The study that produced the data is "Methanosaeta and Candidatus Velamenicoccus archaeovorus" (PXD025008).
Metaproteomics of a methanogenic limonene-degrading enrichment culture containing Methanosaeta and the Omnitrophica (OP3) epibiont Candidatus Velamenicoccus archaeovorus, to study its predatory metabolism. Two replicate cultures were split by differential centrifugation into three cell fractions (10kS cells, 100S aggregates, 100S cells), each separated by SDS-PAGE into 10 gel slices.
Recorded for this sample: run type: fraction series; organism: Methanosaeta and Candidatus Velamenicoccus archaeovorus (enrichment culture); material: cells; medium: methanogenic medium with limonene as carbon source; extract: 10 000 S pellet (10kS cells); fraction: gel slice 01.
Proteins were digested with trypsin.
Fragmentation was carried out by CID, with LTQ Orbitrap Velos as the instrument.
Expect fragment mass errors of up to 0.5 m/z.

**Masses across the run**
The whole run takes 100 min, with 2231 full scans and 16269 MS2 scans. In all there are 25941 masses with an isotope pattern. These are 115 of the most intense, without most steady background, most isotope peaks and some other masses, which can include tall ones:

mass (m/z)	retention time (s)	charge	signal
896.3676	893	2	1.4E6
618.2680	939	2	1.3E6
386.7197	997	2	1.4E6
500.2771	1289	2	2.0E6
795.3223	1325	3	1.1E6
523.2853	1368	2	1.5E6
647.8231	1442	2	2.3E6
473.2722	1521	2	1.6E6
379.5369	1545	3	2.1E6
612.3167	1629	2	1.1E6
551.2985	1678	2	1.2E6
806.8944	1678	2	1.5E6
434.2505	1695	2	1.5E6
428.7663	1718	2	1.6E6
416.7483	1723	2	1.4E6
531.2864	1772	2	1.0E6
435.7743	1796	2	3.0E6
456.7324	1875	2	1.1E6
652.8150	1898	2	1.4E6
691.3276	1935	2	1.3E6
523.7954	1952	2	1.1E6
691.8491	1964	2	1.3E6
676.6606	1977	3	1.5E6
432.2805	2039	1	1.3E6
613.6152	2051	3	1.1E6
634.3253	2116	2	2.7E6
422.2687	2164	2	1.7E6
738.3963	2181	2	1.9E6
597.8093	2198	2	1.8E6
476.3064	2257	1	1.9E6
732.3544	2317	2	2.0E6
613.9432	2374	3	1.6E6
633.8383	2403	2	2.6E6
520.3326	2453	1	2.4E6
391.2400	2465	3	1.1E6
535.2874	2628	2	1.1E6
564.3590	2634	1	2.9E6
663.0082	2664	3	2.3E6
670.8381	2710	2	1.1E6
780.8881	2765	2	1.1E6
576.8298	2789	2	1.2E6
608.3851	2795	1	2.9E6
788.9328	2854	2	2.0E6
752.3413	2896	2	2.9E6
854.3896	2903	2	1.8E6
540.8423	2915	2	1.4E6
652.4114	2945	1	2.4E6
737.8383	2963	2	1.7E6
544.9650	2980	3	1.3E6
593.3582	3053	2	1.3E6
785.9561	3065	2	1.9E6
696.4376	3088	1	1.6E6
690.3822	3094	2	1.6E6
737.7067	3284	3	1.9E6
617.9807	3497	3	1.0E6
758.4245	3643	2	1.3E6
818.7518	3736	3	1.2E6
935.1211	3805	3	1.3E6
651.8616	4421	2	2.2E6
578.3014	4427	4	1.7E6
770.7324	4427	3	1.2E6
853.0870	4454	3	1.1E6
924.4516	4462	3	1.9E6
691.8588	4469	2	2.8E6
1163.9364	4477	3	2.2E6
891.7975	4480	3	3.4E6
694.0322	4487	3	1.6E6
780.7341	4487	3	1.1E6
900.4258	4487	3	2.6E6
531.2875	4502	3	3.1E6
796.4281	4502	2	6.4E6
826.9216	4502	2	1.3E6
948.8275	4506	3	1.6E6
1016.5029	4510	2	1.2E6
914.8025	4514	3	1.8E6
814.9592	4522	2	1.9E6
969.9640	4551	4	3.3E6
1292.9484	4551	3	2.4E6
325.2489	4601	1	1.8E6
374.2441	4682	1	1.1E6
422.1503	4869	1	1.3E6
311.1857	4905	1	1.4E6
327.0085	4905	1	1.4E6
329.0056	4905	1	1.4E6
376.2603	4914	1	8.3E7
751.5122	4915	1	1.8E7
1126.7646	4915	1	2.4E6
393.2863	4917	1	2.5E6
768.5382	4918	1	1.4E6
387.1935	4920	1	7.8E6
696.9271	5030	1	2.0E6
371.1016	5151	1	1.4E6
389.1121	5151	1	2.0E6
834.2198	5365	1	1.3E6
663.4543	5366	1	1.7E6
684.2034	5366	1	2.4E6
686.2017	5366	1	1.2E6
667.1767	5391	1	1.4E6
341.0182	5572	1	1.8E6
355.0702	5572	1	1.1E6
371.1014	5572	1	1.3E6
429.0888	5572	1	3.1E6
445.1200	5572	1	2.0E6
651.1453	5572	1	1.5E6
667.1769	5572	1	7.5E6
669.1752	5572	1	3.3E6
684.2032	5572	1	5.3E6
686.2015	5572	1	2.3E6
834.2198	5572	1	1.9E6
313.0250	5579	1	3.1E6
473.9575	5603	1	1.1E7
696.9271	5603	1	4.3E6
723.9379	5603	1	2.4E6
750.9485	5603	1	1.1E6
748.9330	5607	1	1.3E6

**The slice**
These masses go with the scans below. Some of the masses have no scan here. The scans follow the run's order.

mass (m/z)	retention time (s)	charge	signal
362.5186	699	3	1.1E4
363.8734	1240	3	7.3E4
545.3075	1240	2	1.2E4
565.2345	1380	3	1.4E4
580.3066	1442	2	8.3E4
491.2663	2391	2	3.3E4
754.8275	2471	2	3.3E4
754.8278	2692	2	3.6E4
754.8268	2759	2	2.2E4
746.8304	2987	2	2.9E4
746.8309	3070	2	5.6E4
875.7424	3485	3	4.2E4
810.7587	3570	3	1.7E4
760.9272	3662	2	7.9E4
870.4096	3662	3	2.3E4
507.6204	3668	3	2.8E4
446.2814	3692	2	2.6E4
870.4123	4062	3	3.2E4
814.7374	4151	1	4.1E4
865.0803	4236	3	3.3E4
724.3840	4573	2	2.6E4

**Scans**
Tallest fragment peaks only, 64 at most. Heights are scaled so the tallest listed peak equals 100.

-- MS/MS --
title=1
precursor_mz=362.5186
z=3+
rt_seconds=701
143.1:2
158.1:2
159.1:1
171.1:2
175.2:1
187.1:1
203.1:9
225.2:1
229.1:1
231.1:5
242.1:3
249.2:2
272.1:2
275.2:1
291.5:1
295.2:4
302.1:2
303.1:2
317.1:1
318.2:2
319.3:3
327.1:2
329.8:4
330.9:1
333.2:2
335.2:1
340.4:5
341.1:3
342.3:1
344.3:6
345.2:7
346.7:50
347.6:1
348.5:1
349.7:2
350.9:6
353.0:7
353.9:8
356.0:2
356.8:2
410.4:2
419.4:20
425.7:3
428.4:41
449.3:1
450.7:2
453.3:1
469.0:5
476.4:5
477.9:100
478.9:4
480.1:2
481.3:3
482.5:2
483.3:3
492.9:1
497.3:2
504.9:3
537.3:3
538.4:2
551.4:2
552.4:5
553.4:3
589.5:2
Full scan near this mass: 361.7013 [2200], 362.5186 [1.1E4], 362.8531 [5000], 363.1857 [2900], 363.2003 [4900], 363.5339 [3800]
Annotation:
ion	m/z
y5²⁺	295.2
y7²⁺	428.4
y8²⁺	477.9
b2	231.1
b4²⁺	249.2
y7-H2O²⁺	419.4
a2	203.1
Assignment: MVEHLSQNK 70%

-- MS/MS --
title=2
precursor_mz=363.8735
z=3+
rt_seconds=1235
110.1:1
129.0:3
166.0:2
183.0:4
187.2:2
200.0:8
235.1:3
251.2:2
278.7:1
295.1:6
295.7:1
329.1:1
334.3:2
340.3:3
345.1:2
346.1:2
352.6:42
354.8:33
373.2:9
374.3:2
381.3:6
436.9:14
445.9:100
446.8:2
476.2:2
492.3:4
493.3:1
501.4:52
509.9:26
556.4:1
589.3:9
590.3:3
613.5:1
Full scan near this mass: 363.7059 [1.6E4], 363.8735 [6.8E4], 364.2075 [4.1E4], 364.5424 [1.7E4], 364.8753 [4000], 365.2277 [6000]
Annotation:
ion	m/z
y3	373.2
y4	501.4
y6²⁺	381.3
y7²⁺	445.9
y8²⁺	509.9
y8³⁺	340.3
b2	200.0
b4	476.2
b5	589.3
b5²⁺	295.1
y7-H2O²⁺	436.9
b2-NH3	183.0
y3 iso1	374.3
b5 iso1	590.3
Assignment: AQEFLKPTR 99%

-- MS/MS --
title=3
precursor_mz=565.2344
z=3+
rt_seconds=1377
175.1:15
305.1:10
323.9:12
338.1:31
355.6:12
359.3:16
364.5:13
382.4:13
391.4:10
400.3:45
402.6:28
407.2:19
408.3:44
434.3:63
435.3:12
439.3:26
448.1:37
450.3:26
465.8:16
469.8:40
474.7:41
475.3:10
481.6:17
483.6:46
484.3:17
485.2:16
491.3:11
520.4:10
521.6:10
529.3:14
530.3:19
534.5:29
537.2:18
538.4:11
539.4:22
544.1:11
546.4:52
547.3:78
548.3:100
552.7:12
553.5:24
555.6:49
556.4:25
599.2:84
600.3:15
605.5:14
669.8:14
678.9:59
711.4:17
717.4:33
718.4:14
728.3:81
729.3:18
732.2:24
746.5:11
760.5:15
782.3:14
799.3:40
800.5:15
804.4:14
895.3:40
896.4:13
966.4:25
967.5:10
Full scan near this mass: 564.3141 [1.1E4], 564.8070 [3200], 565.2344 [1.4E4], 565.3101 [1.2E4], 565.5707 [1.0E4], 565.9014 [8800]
Annotation:
ion	m/z
y1	175.1
y2	338.1
y3	485.2
y4	599.2
y5	728.3
y6	799.3
y6²⁺	400.3
y7²⁺	481.6
b7	732.2
b8	895.3
b8²⁺	448.1
b9	966.4
b10²⁺	548.3
b11²⁺	605.5
b12²⁺	678.9
b13²⁺	760.5
y6-NH3	782.3
b8-H2O²⁺	439.3
b9-H2O²⁺	474.7
b10-H2O²⁺	539.4
b12-H2O²⁺	669.8
b9²⁺ or y11³⁺	483.6
y4 iso1	600.3
y5 iso1	729.3
y6 iso1	800.5
b8 iso1	896.4
b9 iso1	967.5
Assignment: TSGHADYYAENM(+15.99)YR 99%

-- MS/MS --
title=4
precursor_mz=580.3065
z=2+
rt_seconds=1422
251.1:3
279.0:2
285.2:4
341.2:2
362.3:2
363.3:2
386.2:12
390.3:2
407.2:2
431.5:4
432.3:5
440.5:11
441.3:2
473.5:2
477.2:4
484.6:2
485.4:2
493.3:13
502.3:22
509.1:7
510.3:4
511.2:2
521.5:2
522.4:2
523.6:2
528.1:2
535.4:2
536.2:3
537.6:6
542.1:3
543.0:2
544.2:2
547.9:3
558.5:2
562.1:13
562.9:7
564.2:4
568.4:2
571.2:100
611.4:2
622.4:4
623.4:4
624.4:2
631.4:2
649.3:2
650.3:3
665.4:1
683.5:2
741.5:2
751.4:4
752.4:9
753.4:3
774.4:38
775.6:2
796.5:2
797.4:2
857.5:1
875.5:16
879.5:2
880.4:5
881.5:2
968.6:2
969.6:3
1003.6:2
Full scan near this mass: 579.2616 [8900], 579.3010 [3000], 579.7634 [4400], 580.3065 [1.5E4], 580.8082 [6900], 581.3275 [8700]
Annotation:
ion	m/z
y4	390.3
y5	477.2
y6	564.2
y8	774.4
y9	875.5
y10²⁺	502.3
b4	386.2
y10-H2O²⁺	493.3
b8-H2O	752.4
precursor-H2O²⁺	571.2
y8 iso1	775.6
Assignment: GVQTPLSSSAGR 99%

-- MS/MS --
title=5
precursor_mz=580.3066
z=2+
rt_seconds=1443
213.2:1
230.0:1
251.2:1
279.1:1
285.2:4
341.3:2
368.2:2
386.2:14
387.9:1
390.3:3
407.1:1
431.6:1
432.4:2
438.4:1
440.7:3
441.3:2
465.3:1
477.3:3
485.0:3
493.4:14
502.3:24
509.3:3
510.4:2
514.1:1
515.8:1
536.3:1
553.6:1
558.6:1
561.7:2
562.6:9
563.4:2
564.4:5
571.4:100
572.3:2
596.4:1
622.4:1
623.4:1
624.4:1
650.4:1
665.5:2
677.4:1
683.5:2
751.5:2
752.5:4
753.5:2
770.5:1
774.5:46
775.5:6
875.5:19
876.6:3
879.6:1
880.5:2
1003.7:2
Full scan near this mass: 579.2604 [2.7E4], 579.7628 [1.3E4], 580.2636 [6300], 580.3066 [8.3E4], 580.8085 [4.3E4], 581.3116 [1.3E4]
Same precursor as scan 4 and at about the same time. Recurring here: scan 4's b4, y4, y5, y6, y8, y9 and y10²⁺.
Annotation:
ion	m/z
y4	390.3
y5	477.3
y6	564.4
y8	774.5
y9	875.5
y10²⁺	502.3
b4	386.2
b7	683.5
y10-H2O²⁺	493.4
b8-H2O	752.5
precursor-H2O²⁺	571.4
y8 iso1	775.5
y9 iso1	876.6
Assignment: GVQTPLSSSAGR 99%

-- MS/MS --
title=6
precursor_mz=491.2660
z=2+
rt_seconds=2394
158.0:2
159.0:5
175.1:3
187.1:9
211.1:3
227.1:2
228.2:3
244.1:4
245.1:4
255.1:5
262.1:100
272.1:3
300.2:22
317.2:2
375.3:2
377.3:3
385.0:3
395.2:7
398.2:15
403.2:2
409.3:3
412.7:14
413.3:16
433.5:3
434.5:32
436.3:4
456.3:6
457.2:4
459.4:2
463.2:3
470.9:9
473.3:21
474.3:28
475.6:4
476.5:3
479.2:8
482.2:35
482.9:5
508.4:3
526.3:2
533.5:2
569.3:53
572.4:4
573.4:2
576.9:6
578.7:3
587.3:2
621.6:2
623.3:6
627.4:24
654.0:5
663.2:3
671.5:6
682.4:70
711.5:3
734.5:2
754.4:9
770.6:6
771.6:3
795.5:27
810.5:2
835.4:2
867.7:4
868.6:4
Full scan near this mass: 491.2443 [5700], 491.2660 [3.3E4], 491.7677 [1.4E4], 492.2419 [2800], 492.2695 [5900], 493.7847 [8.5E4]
Annotation:
ion	m/z
y5	569.3
y6	682.4
y7	795.5
y7²⁺	398.2
b2	187.1
b3	300.2
b4	413.3
b7	734.5
b8	835.4
b4-H2O	395.2
a3	272.1
Assignment: DALLSYATK 99%

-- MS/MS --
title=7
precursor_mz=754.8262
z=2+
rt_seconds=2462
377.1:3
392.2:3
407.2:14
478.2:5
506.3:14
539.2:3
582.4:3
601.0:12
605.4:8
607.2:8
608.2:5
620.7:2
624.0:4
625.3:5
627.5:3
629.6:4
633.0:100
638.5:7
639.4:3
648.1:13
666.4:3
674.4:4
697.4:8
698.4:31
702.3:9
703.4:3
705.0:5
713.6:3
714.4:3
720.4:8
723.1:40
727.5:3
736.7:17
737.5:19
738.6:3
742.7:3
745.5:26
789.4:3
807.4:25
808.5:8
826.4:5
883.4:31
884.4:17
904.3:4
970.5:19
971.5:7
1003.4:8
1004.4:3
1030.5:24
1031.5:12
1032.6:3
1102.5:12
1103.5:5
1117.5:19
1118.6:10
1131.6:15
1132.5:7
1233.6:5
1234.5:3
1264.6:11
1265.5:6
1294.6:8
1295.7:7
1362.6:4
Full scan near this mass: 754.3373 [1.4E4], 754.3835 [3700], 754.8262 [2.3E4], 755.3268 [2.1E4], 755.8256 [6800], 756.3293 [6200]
Annotation:
ion	m/z
y3	407.2
y4	506.3
y5	605.4
y6	720.4
y7	807.4
y8	970.5
y9	1117.5
y10	1264.6
y10²⁺	633.0
y11²⁺	698.4
b3	392.2
b4	539.2
b5	702.3
b6	789.4
b7	904.3
b8	1003.4
b9	1102.5
b10	1233.6
b11	1362.6
a5	674.4
y7 iso1	808.5
y8 iso1	971.5
b8 iso1	1004.4
b9 iso1	1103.5
y9 iso1	1118.6
b10 iso1	1234.5
y10 iso1	1265.5
Assignment: LMM(+15.99)M(+15.99)YSDVVMEK 99%

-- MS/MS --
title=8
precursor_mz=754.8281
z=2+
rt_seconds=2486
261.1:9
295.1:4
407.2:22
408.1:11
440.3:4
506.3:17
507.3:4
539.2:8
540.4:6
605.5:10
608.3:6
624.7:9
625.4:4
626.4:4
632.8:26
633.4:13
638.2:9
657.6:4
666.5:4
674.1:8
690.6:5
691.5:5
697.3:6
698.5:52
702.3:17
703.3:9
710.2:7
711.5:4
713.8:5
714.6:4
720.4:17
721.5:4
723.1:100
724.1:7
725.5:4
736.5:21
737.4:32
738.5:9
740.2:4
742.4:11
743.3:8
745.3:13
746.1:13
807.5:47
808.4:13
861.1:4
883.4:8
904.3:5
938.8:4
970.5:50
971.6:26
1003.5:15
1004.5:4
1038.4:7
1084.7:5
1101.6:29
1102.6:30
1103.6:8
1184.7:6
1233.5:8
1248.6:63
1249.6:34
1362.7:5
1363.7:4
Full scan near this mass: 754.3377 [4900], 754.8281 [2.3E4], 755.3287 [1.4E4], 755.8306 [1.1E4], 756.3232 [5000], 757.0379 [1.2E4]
The same precursor as scan 7 and at about the same time. A modification may sit on another residue here, which would move the fragments between the two sites. Recurring here: scan 7's b11, y3, y4, y5, y6, y7, y8 and y11²⁺.
Annotation:
ion	m/z
y3	407.2
y4	506.3
y5	605.5
y6	720.4
y7	807.5
y8	970.5
y9	1101.6
y10	1248.6
y10²⁺	624.7
y11²⁺	698.5
b2	261.1
b4	539.2
b5	702.3
b7	904.3
b8	1003.5
b9	1102.6
b10	1233.5
b11	1362.7
y4 iso1	507.3
b5 iso1	703.3
y6 iso1	721.5
y7 iso1	808.4
y8 iso1	971.6
b8 iso1	1004.5
b9 iso1	1103.6
y10 iso1	1249.6
b11 iso1	1363.7
Assignment: LM(+15.99)M(+15.99)MYSDVVMEK 98%

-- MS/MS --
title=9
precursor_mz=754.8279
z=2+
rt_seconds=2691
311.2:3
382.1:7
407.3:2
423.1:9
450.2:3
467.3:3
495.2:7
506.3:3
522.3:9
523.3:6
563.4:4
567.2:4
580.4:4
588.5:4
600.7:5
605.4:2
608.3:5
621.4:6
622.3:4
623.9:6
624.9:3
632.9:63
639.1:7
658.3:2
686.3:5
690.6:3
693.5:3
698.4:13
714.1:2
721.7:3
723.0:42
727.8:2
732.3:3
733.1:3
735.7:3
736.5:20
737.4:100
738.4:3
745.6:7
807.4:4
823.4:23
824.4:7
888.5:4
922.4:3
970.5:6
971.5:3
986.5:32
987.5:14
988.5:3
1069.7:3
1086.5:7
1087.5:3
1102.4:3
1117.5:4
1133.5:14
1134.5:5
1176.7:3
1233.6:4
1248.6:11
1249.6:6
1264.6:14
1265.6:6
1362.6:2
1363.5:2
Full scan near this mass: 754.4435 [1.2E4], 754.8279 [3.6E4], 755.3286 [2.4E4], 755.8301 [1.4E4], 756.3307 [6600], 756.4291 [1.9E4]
The same precursor as scan 8, but 3 min later. A modification may sit on another residue here, which would move the fragments between the two sites. The peaks in common include that scan's b10, b11 and y11²⁺.
Annotation:
ion	m/z
y3	423.1
y4	522.3
y5	621.4
y6	736.5
y7	823.4
y8	986.5
y9	1133.5
y10	1264.6
y10²⁺	632.9
y11²⁺	698.4
b4	523.3
b5	686.3
b7	888.5
b9	1086.5
b10	1233.6
b11	1362.6
a4	495.2
a5	658.3
y7 iso1	824.4
b9 iso1	1087.5
y9 iso1	1134.5
y10 iso1	1265.6
b11 iso1	1363.5
Assignment: LMMM(+15.99)YSDVVM(+15.99)EK 95%

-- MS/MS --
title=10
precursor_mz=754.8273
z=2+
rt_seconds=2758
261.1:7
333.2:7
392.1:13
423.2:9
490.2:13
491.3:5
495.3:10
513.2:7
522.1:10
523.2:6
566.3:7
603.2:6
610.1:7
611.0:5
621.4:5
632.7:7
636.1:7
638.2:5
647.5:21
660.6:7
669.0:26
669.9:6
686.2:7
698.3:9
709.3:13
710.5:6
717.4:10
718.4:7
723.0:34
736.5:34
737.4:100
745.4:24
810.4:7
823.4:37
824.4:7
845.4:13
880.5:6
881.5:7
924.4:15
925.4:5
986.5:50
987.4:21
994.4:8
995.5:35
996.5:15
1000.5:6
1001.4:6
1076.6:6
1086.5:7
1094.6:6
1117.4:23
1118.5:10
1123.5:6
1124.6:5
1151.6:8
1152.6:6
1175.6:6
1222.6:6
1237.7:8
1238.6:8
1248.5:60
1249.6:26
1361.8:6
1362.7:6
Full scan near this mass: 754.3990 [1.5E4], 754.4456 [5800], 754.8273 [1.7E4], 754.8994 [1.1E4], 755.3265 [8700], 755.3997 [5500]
The same precursor as scan 9. A modification may sit on another residue here, which would move the fragments between the two sites. Recurring here: scan 9's b9, y3, y4, y5, y6, y7, y8 and y11²⁺.
Annotation:
ion	m/z
y3	423.2
y4	522.1
y5	621.4
y6	736.5
y7	823.4
y8	986.5
y9	1117.4
y10	1248.5
y11²⁺	698.3
b2	261.1
b3	392.1
b4	523.2
b5	686.2
b8	987.4
b9	1086.5
y5-H2O	603.2
a4	495.3
y7 iso1	824.4
y9 iso1	1118.5
y10 iso1	1249.6
Assignment: LM(+15.99)MMYSDVVM(+15.99)EK 90% or LMM(+15.99)MYSDVVM(+15.99)EK 5%
Localization is not certain.

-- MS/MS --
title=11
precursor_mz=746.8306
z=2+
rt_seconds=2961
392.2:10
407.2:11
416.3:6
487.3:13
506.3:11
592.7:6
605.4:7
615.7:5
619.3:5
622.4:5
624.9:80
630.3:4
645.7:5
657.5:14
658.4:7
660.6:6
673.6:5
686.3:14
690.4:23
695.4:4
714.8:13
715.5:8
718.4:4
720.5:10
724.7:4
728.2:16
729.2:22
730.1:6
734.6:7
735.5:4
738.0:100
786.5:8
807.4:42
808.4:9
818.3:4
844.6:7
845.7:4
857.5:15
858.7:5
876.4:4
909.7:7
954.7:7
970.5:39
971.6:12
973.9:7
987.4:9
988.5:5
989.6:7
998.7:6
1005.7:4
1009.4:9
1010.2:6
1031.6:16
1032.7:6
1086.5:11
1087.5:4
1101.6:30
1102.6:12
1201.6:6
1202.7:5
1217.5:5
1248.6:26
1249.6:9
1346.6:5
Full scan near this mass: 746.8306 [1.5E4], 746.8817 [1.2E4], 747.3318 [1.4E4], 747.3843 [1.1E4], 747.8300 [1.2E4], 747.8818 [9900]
Relative to scan 7, the neutral mass is about 15.99 Da lighter. Shared peaks include that scan's b3, y3, y4, y5, y6, y7 and y8. Shifted by that mass: that scan's b5 to 686.3, b8 to 987.4, b9 to 1086.5, b10 to 1217.5, b11 to 1346.6.
Annotation:
ion	m/z
y3	407.2
y4	506.3
y5	605.4
y6	720.5
y7	807.4
y8	970.5
y9	1101.6
y10	1248.6
y10²⁺	624.9
y11²⁺	690.4
b3	392.2
b5	686.3
b8	987.4
b9	1086.5
b10	1217.5
b11	1346.6
precursor-H2O²⁺	738.0
y7 iso1	808.4
y8 iso1	971.6
b8 iso1	988.5
b9 iso1	1087.5
y9 iso1	1102.6
y10 iso1	1249.6
Assignment: LMM(+15.99)MYSDVVMEK 98%

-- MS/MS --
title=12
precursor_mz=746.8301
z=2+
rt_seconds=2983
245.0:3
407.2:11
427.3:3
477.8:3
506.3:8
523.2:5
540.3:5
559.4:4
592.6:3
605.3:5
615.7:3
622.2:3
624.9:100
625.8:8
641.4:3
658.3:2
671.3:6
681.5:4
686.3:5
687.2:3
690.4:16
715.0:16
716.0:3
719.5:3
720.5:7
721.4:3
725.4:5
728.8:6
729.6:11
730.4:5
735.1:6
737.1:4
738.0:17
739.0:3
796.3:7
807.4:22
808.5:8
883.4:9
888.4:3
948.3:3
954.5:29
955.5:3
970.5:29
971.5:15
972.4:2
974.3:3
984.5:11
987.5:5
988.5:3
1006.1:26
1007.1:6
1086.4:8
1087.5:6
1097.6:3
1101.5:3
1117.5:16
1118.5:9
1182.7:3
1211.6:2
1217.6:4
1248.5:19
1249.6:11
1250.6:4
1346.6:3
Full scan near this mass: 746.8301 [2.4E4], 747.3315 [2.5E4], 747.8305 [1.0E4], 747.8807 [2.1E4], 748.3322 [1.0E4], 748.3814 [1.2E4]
The same precursor as scan 11 and at about the same time. A modification may sit on another residue here, which would move the fragments between the two sites. Recurring here: scan 11's y4, y5, y6, y7, y8, y10, y10²⁺ and y11²⁺.
Annotation:
ion	m/z
y3	407.2
y4	506.3
y5	605.3
y6	720.5
y7	807.4
y8	970.5
y9	1117.5
y9²⁺	559.4
y10	1248.5
y10²⁺	624.9
y11²⁺	690.4
b4	523.2
b5	686.3
b7	888.4
b8	987.5
b9	1086.4
b10	1217.6
b11	1346.6
a5	658.3
precursor-H2O²⁺	738.0
b5 iso1	687.2
y6 iso1	721.4
y7 iso1	808.5
y8 iso1	971.5
b8 iso1	988.5
b9 iso1	1087.5
y9 iso1	1118.5
y10 iso1	1249.6
Assignment: LMMM(+15.99)YSDVVMEK 90% or LMM(+15.99)MYSDVVMEK 10%
Localization is not certain.

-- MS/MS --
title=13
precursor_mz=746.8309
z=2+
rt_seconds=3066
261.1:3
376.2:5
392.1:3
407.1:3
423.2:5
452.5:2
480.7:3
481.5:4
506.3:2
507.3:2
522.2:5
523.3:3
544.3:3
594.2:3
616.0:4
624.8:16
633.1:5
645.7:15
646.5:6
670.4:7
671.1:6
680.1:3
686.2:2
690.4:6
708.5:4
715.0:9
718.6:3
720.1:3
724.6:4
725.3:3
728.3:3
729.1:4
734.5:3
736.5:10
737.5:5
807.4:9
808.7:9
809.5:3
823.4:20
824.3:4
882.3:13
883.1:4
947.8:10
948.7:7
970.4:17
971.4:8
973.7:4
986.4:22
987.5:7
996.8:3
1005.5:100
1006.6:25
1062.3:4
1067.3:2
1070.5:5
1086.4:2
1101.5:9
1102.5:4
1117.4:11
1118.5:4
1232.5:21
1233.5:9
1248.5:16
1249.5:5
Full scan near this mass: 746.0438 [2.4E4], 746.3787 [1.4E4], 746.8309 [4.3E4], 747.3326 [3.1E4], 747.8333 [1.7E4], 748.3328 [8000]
The same precursor as scan 11, but 2 min later. A modification may sit on another residue here, which would move the fragments between the two sites. Shared peaks include scan 11's y10, y10²⁺ and y11²⁺.
Annotation:
ion	m/z
y3	423.2
y4	522.2
y6	736.5
y7	823.4
y8	986.4
y9	1117.4
y10	1248.5
y10²⁺	624.8
y11²⁺	690.4
b3	376.2
b8	971.4
b9	1070.5
y6 iso1	737.5
y7 iso1	824.3
y8 iso1	987.5
y9 iso1	1118.5
y10 iso1	1249.5
Assignment: LMMMYSDVVM(+15.99)EK 95%

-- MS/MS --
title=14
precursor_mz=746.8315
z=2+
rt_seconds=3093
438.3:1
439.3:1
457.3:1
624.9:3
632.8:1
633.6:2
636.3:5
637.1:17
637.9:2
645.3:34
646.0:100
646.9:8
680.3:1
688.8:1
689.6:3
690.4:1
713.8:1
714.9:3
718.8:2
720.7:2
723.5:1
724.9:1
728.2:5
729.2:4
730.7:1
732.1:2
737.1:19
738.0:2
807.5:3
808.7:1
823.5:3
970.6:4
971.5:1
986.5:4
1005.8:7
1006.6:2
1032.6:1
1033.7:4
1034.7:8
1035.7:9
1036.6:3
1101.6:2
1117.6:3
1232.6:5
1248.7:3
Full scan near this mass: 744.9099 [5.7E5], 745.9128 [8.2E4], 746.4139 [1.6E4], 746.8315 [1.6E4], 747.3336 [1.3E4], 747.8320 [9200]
Annotation:
ion	m/z
y7	823.5
y8	986.5
y9	1117.6
y10	1248.7
y10²⁺	624.9
Assignment: LMMMYSDVVM(+15.99)EK 35% or LMMM(+15.99)YSDVVMEK 25% or LMM(+15.99)MYSDVVMEK 20% or LM(+15.99)MMYSDVVMEK 10%
Localization is not certain.

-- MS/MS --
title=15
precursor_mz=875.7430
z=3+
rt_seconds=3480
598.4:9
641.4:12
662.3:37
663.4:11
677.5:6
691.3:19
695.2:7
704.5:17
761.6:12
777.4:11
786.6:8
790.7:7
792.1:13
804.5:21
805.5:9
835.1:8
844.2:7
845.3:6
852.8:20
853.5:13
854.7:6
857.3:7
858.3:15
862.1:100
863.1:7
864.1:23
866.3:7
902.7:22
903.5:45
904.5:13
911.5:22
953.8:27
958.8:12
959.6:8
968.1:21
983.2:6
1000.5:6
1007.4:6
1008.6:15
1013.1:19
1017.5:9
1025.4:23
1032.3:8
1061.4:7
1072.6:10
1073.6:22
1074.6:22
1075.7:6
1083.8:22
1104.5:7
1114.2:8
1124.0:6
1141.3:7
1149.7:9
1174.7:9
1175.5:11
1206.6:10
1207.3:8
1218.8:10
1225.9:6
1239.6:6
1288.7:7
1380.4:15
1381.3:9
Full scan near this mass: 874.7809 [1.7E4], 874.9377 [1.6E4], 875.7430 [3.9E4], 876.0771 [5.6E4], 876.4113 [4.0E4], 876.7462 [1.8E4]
Annotation:
ion	m/z
y6	662.3
y7	777.4
y9	1025.4
y13²⁺	704.5
y14²⁺	761.6
y16²⁺	862.1
y17²⁺	911.5
y18²⁺	968.1
b6	691.3
b7	804.5
b8	903.5
b10	1104.5
b11	1218.8
y9-H2O	1007.4
b9-NH3	1000.5
b15-H2O²⁺	792.1
b21-H2O²⁺	1124.0
b9 or y19²⁺	1017.5
y6 iso1	663.4
b7 iso1	805.5
b8 iso1	904.5
Assignment: EGYEIVLVNSNPATIM(+15.99)TDPGM(+15.99)ADR 90%

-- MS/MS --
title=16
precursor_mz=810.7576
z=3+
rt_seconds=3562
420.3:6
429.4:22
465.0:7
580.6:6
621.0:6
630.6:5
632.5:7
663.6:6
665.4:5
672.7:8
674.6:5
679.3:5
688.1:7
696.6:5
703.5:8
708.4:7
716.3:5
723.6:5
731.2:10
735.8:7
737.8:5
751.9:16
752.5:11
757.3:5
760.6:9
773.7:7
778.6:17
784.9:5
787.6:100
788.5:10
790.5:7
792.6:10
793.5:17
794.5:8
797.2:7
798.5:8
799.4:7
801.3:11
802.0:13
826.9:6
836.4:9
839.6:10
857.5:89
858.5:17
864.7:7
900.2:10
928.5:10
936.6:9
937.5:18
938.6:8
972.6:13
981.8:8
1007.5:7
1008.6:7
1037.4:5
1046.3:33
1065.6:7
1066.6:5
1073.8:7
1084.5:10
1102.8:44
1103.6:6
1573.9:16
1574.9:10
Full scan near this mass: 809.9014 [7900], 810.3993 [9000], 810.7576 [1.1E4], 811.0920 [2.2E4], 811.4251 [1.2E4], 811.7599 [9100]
Annotation:
ion	m/z
y5	632.5
y7	760.6
y8	857.5
y8²⁺	429.4
y9	928.5
y9²⁺	465.0
y14²⁺	757.3
y18²⁺	972.6
y19²⁺	1046.3
y20²⁺	1102.8
b9	1073.8
b12²⁺	688.1
b13²⁺	751.9
b14	1573.9
b14²⁺	787.6
b15²⁺	836.4
b17²⁺	900.2
y8-H2O	839.6
b14-H2O²⁺	778.6
b15-H2O²⁺	826.9
y6 or b6	703.5
y8 iso1	858.5
b14 iso1	1574.9
Assignment: LIIFDTTLRDGEQAPGATLNER 99%

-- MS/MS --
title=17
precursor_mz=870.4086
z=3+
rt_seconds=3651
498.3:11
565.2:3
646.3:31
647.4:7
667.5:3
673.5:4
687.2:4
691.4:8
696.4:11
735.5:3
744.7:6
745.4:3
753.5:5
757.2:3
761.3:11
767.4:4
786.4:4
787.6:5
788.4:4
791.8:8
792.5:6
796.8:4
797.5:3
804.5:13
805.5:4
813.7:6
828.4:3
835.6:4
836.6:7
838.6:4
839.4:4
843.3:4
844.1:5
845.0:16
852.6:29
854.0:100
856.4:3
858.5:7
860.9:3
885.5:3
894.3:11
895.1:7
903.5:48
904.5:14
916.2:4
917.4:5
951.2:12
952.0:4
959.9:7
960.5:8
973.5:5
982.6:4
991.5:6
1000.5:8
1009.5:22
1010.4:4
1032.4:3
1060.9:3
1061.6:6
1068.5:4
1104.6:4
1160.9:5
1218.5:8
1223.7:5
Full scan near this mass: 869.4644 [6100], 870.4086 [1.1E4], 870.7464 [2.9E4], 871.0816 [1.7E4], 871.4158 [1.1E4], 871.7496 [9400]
Relative to scan 15, the neutral mass is about 16.00 Da lighter. Recurring here: that scan's b6 and b7. Shifted by that mass, divided by the ion's charge: that scan's y6 to 646.3, y7 to 761.3, y13²⁺ to 696.4, y14²⁺ to 753.5, y16²⁺ to 854.0.
Annotation:
ion	m/z
y6	646.3
y7	761.3
y11	1223.7
y13²⁺	696.4
y14²⁺	753.5
y16²⁺	854.0
b6	691.4
b7	804.5
y16-H2O²⁺	845.0
y17-H2O²⁺	894.3
y18-H2O²⁺	951.2
b8-H2O	885.5
b15-H2O²⁺	791.8
b8 or y17²⁺	903.5
y9 or y19²⁺	1009.5
y6 iso1	647.4
b7 iso1	805.5
Assignment: EGYEIVLVNSNPATIM(+15.99)TDPGMADR 90%

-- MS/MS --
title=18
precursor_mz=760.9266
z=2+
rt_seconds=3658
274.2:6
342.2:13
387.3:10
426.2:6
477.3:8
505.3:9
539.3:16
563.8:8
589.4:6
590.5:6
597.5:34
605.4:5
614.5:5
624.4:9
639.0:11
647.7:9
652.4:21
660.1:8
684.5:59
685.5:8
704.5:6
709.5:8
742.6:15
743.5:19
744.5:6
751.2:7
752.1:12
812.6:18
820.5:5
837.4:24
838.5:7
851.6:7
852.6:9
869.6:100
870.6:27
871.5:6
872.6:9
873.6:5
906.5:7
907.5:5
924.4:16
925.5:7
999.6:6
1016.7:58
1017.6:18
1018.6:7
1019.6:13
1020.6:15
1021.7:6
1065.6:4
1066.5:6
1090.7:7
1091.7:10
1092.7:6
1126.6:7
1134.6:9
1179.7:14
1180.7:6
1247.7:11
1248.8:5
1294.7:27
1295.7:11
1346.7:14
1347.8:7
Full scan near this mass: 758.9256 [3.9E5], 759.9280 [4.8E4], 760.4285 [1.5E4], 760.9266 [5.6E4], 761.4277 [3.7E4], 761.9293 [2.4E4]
Annotation:
ion	m/z
y2	274.2
y3	387.3
y5	597.5
y6	684.5
y7	812.6
y8	869.6
y9	1016.7
y10	1179.7
y10²⁺	590.5
y11	1294.7
y12²⁺	704.5
b3	342.2
b4	505.3
b5	652.4
b6	709.5
b7	837.4
b8	924.4
b10	1134.6
b11	1247.7
b12	1346.7
y8-H2O	851.6
y8-NH3	852.6
y9-NH3	999.6
y11-H2O²⁺	639.0
b7-NH3	820.5
b8-H2O	906.5
a4	477.3
a5	624.4
precursor-H2O²⁺	752.1
y6 iso1	685.5
b7 iso1	838.5
y8 iso1	870.6
b8 iso1	925.5
y9 iso1	1017.6
y10 iso1	1180.7
b11 iso1	1248.8
y11 iso1	1295.7
b12 iso1	1347.8
Assignment: IIDYFGQSPIIVR 99%

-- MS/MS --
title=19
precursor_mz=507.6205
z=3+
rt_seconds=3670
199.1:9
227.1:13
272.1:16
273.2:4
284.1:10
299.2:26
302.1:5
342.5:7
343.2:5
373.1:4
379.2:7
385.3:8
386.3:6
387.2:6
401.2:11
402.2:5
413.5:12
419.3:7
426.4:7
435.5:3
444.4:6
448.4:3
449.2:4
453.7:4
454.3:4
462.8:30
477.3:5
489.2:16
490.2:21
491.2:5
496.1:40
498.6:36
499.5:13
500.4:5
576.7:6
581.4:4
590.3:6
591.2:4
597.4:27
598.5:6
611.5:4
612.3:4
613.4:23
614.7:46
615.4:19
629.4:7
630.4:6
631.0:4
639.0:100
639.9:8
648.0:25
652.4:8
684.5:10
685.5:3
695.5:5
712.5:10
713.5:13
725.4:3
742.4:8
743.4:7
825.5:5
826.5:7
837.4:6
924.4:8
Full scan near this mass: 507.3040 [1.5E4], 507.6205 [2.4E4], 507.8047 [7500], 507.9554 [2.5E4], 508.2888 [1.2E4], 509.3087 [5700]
Same neutral mass as scan 18, in a different charge state and at about the same time. The peaks in common include scan 18's b5, b7, b8, y3, y5, y6 and y10²⁺.
Annotation:
ion	m/z
y3	387.2
y5	597.4
y5²⁺	299.2
y6	684.5
y8²⁺	435.5
y10²⁺	590.3
y11²⁺	648.0
b2	227.1
b5	652.4
b7	837.4
b7²⁺	419.3
b8	924.4
b8²⁺	462.8
y11-H2O²⁺	639.0
b11-H2O²⁺	615.4
a2	199.1
a4	477.3
y5 iso1	598.5
y6 iso1	685.5
Assignment: IIDYFGQSPIIVR 99%

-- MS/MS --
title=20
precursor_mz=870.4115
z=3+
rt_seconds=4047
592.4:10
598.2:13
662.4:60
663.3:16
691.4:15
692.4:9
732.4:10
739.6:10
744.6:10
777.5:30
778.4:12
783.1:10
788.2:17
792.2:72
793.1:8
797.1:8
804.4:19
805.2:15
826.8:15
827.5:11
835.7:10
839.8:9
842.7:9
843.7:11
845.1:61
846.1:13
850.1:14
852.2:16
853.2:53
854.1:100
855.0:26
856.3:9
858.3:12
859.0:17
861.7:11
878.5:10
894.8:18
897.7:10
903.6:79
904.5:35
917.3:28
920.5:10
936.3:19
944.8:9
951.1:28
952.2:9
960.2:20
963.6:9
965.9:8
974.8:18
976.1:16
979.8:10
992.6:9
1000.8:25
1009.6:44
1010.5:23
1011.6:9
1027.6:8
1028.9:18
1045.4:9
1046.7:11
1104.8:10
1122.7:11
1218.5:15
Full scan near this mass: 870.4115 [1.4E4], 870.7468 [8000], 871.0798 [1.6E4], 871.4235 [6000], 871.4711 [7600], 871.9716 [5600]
Compared with scan 15, this peptide measures about 15.99 Da lighter. The peaks in common include scan 15's b6, y6 and y7. Moved by the same mass, divided by the ion's charge: scan 15's y16²⁺ to 854.1, y18²⁺ to 960.2.
Annotation:
ion	m/z
y6	662.4
y7	777.5
y8	878.5
y15²⁺	797.1
y16²⁺	854.1
y18²⁺	960.2
b5	592.4
b6	691.4
b17²⁺	917.3
b18²⁺	974.8
y16-H2O²⁺	845.1
b15-H2O²⁺	792.2
b14²⁺ or y14-H2O²⁺	744.6
b8 or y17²⁺	903.6
y9 or y19²⁺	1009.6
y6 iso1	663.3
y7 iso1	778.4
Assignment: EGYEIVLVNSNPATIMTDPGM(+15.99)ADR 98%

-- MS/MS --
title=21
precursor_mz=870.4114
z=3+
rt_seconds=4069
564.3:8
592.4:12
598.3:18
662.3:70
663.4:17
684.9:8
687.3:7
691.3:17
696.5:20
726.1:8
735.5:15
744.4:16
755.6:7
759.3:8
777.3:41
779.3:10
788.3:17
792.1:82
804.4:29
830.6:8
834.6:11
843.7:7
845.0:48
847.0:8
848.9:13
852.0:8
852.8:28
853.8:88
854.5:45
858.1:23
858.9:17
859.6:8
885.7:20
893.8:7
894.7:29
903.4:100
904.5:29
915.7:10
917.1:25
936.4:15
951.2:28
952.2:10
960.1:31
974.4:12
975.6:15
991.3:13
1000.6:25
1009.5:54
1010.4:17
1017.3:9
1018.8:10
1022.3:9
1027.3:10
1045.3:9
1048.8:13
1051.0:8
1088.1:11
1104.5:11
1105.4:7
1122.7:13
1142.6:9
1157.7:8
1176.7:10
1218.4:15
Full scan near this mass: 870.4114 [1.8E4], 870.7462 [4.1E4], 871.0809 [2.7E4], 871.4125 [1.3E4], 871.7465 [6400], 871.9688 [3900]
The same precursor as scan 20 and at about the same time. Shared peaks include scan 20's b6, b17²⁺, b18²⁺, y6, y7, y16²⁺ and y18²⁺.
Annotation:
ion	m/z
y6	662.3
y7	777.3
y13²⁺	696.5
y16²⁺	853.8
y18²⁺	960.1
b6	691.3
b7	804.4
b17²⁺	917.1
b18²⁺	974.4
y7-H2O	759.3
y13-H2O²⁺	687.3
y16-H2O²⁺	845.0
b13-H2O²⁺	684.9
b14-H2O²⁺	735.5
b15-H2O²⁺	792.1
a5	564.3
b14²⁺ or y14-H2O²⁺	744.4
b8 or y17²⁺	903.4
y19²⁺ or y9	1009.5
b10 or y10-H2O	1104.5
y6 iso1	663.4
Assignment: EGYEIVLVNSNPATIMTDPGM(+15.99)ADR 90%

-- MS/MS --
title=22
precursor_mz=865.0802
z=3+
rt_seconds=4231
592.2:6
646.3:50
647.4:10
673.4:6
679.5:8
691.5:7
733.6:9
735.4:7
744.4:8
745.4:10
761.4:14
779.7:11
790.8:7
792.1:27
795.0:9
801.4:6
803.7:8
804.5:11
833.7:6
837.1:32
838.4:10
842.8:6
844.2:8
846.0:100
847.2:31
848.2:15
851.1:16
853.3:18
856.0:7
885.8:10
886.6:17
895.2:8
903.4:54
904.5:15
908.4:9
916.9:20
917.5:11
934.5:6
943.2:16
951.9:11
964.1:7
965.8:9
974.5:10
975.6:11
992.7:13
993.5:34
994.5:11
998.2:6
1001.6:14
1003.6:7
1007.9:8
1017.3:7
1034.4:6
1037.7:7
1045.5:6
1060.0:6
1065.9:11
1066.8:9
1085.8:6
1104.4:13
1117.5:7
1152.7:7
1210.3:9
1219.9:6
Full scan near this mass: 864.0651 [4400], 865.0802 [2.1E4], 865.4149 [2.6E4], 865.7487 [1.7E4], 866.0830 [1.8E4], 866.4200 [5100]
Relative to scan 17, the neutral mass is about 15.99 Da lighter. Recurring here: scan 17's b7, y6 and y7. Shifted by that mass, divided by the ion's charge: that scan's y14²⁺ to 745.4, y16²⁺ to 846.0.
Annotation:
ion	m/z
y6	646.3
y7	761.4
y9	993.5
y14²⁺	745.4
y16²⁺	846.0
y18²⁺	951.9
y19²⁺	1001.6
b5	592.2
b7	804.5
b8	903.4
b17²⁺	916.9
b18²⁺	974.5
b22²⁺	1152.7
b23²⁺	1210.3
y16-H2O²⁺	837.1
b14-H2O²⁺	735.4
b15-H2O²⁺	792.1
y6 iso1	647.4
b8 iso1	904.5
y9 iso1	994.5
Assignment: EGYEIVLVNSNPATIMTDPGMADR 90%

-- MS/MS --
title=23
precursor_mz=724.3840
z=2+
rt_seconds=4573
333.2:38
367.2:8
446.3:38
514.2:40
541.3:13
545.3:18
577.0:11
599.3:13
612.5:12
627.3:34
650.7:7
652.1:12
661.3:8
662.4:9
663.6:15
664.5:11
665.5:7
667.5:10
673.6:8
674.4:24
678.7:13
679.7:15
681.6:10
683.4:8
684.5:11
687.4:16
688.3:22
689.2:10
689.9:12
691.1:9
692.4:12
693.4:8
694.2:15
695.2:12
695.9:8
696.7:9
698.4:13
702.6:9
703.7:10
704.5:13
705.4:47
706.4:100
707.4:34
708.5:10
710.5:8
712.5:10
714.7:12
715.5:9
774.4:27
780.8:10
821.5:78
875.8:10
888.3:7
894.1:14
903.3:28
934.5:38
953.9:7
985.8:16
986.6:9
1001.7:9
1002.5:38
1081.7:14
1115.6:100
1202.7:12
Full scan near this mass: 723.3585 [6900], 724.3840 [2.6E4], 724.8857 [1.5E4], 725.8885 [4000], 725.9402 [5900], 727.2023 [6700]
Annotation:
ion	m/z
y3	333.2
y4	446.3
y5	545.3
y6	674.4
y7	821.5
y8	934.5
y9	1081.7
y9²⁺	541.3
y10²⁺	577.0
y11²⁺	612.5
b4	367.2
b5	514.2
b6	627.3
b7	774.4
b8	903.3
b9	1002.5
b10	1115.6
b11	1202.7
a6	599.3
Assignment: (-17.03)-QIAAM(+15.99)IFEVISAR 99%

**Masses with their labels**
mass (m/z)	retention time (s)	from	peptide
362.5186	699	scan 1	MVEHLSQNK (uncertain)
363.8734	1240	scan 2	AQEFLKPTR
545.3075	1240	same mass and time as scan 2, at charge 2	AQEFLKPTR
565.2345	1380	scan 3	TSGHADYYAENM(+15.99)YR
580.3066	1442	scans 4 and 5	GVQTPLSSSAGR
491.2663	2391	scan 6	DALLSYATK
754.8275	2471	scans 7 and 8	LMM(+15.99)M(+15.99)YSDVVMEK
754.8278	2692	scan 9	LMMM(+15.99)YSDVVM(+15.99)EK
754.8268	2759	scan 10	LM(+15.99)MMYSDVVM(+15.99)EK (site uncertain)
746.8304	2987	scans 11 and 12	LMM(+15.99)MYSDVVMEK
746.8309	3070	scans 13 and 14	LMMMYSDVVM(+15.99)EK
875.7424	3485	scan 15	EGYEIVLVNSNPATIM(+15.99)TDPGM(+15.99)ADR
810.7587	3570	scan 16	LIIFDTTLRDGEQAPGATLNER
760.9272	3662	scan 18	IIDYFGQSPIIVR
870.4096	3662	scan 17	EGYEIVLVNSNPATIM(+15.99)TDPGMADR
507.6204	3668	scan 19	IIDYFGQSPIIVR
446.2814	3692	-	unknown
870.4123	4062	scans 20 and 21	EGYEIVLVNSNPATIMTDPGM(+15.99)ADR
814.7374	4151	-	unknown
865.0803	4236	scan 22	EGYEIVLVNSNPATIMTDPGMADR
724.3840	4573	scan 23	(-17.03)-QIAAM(+15.99)IFEVISAR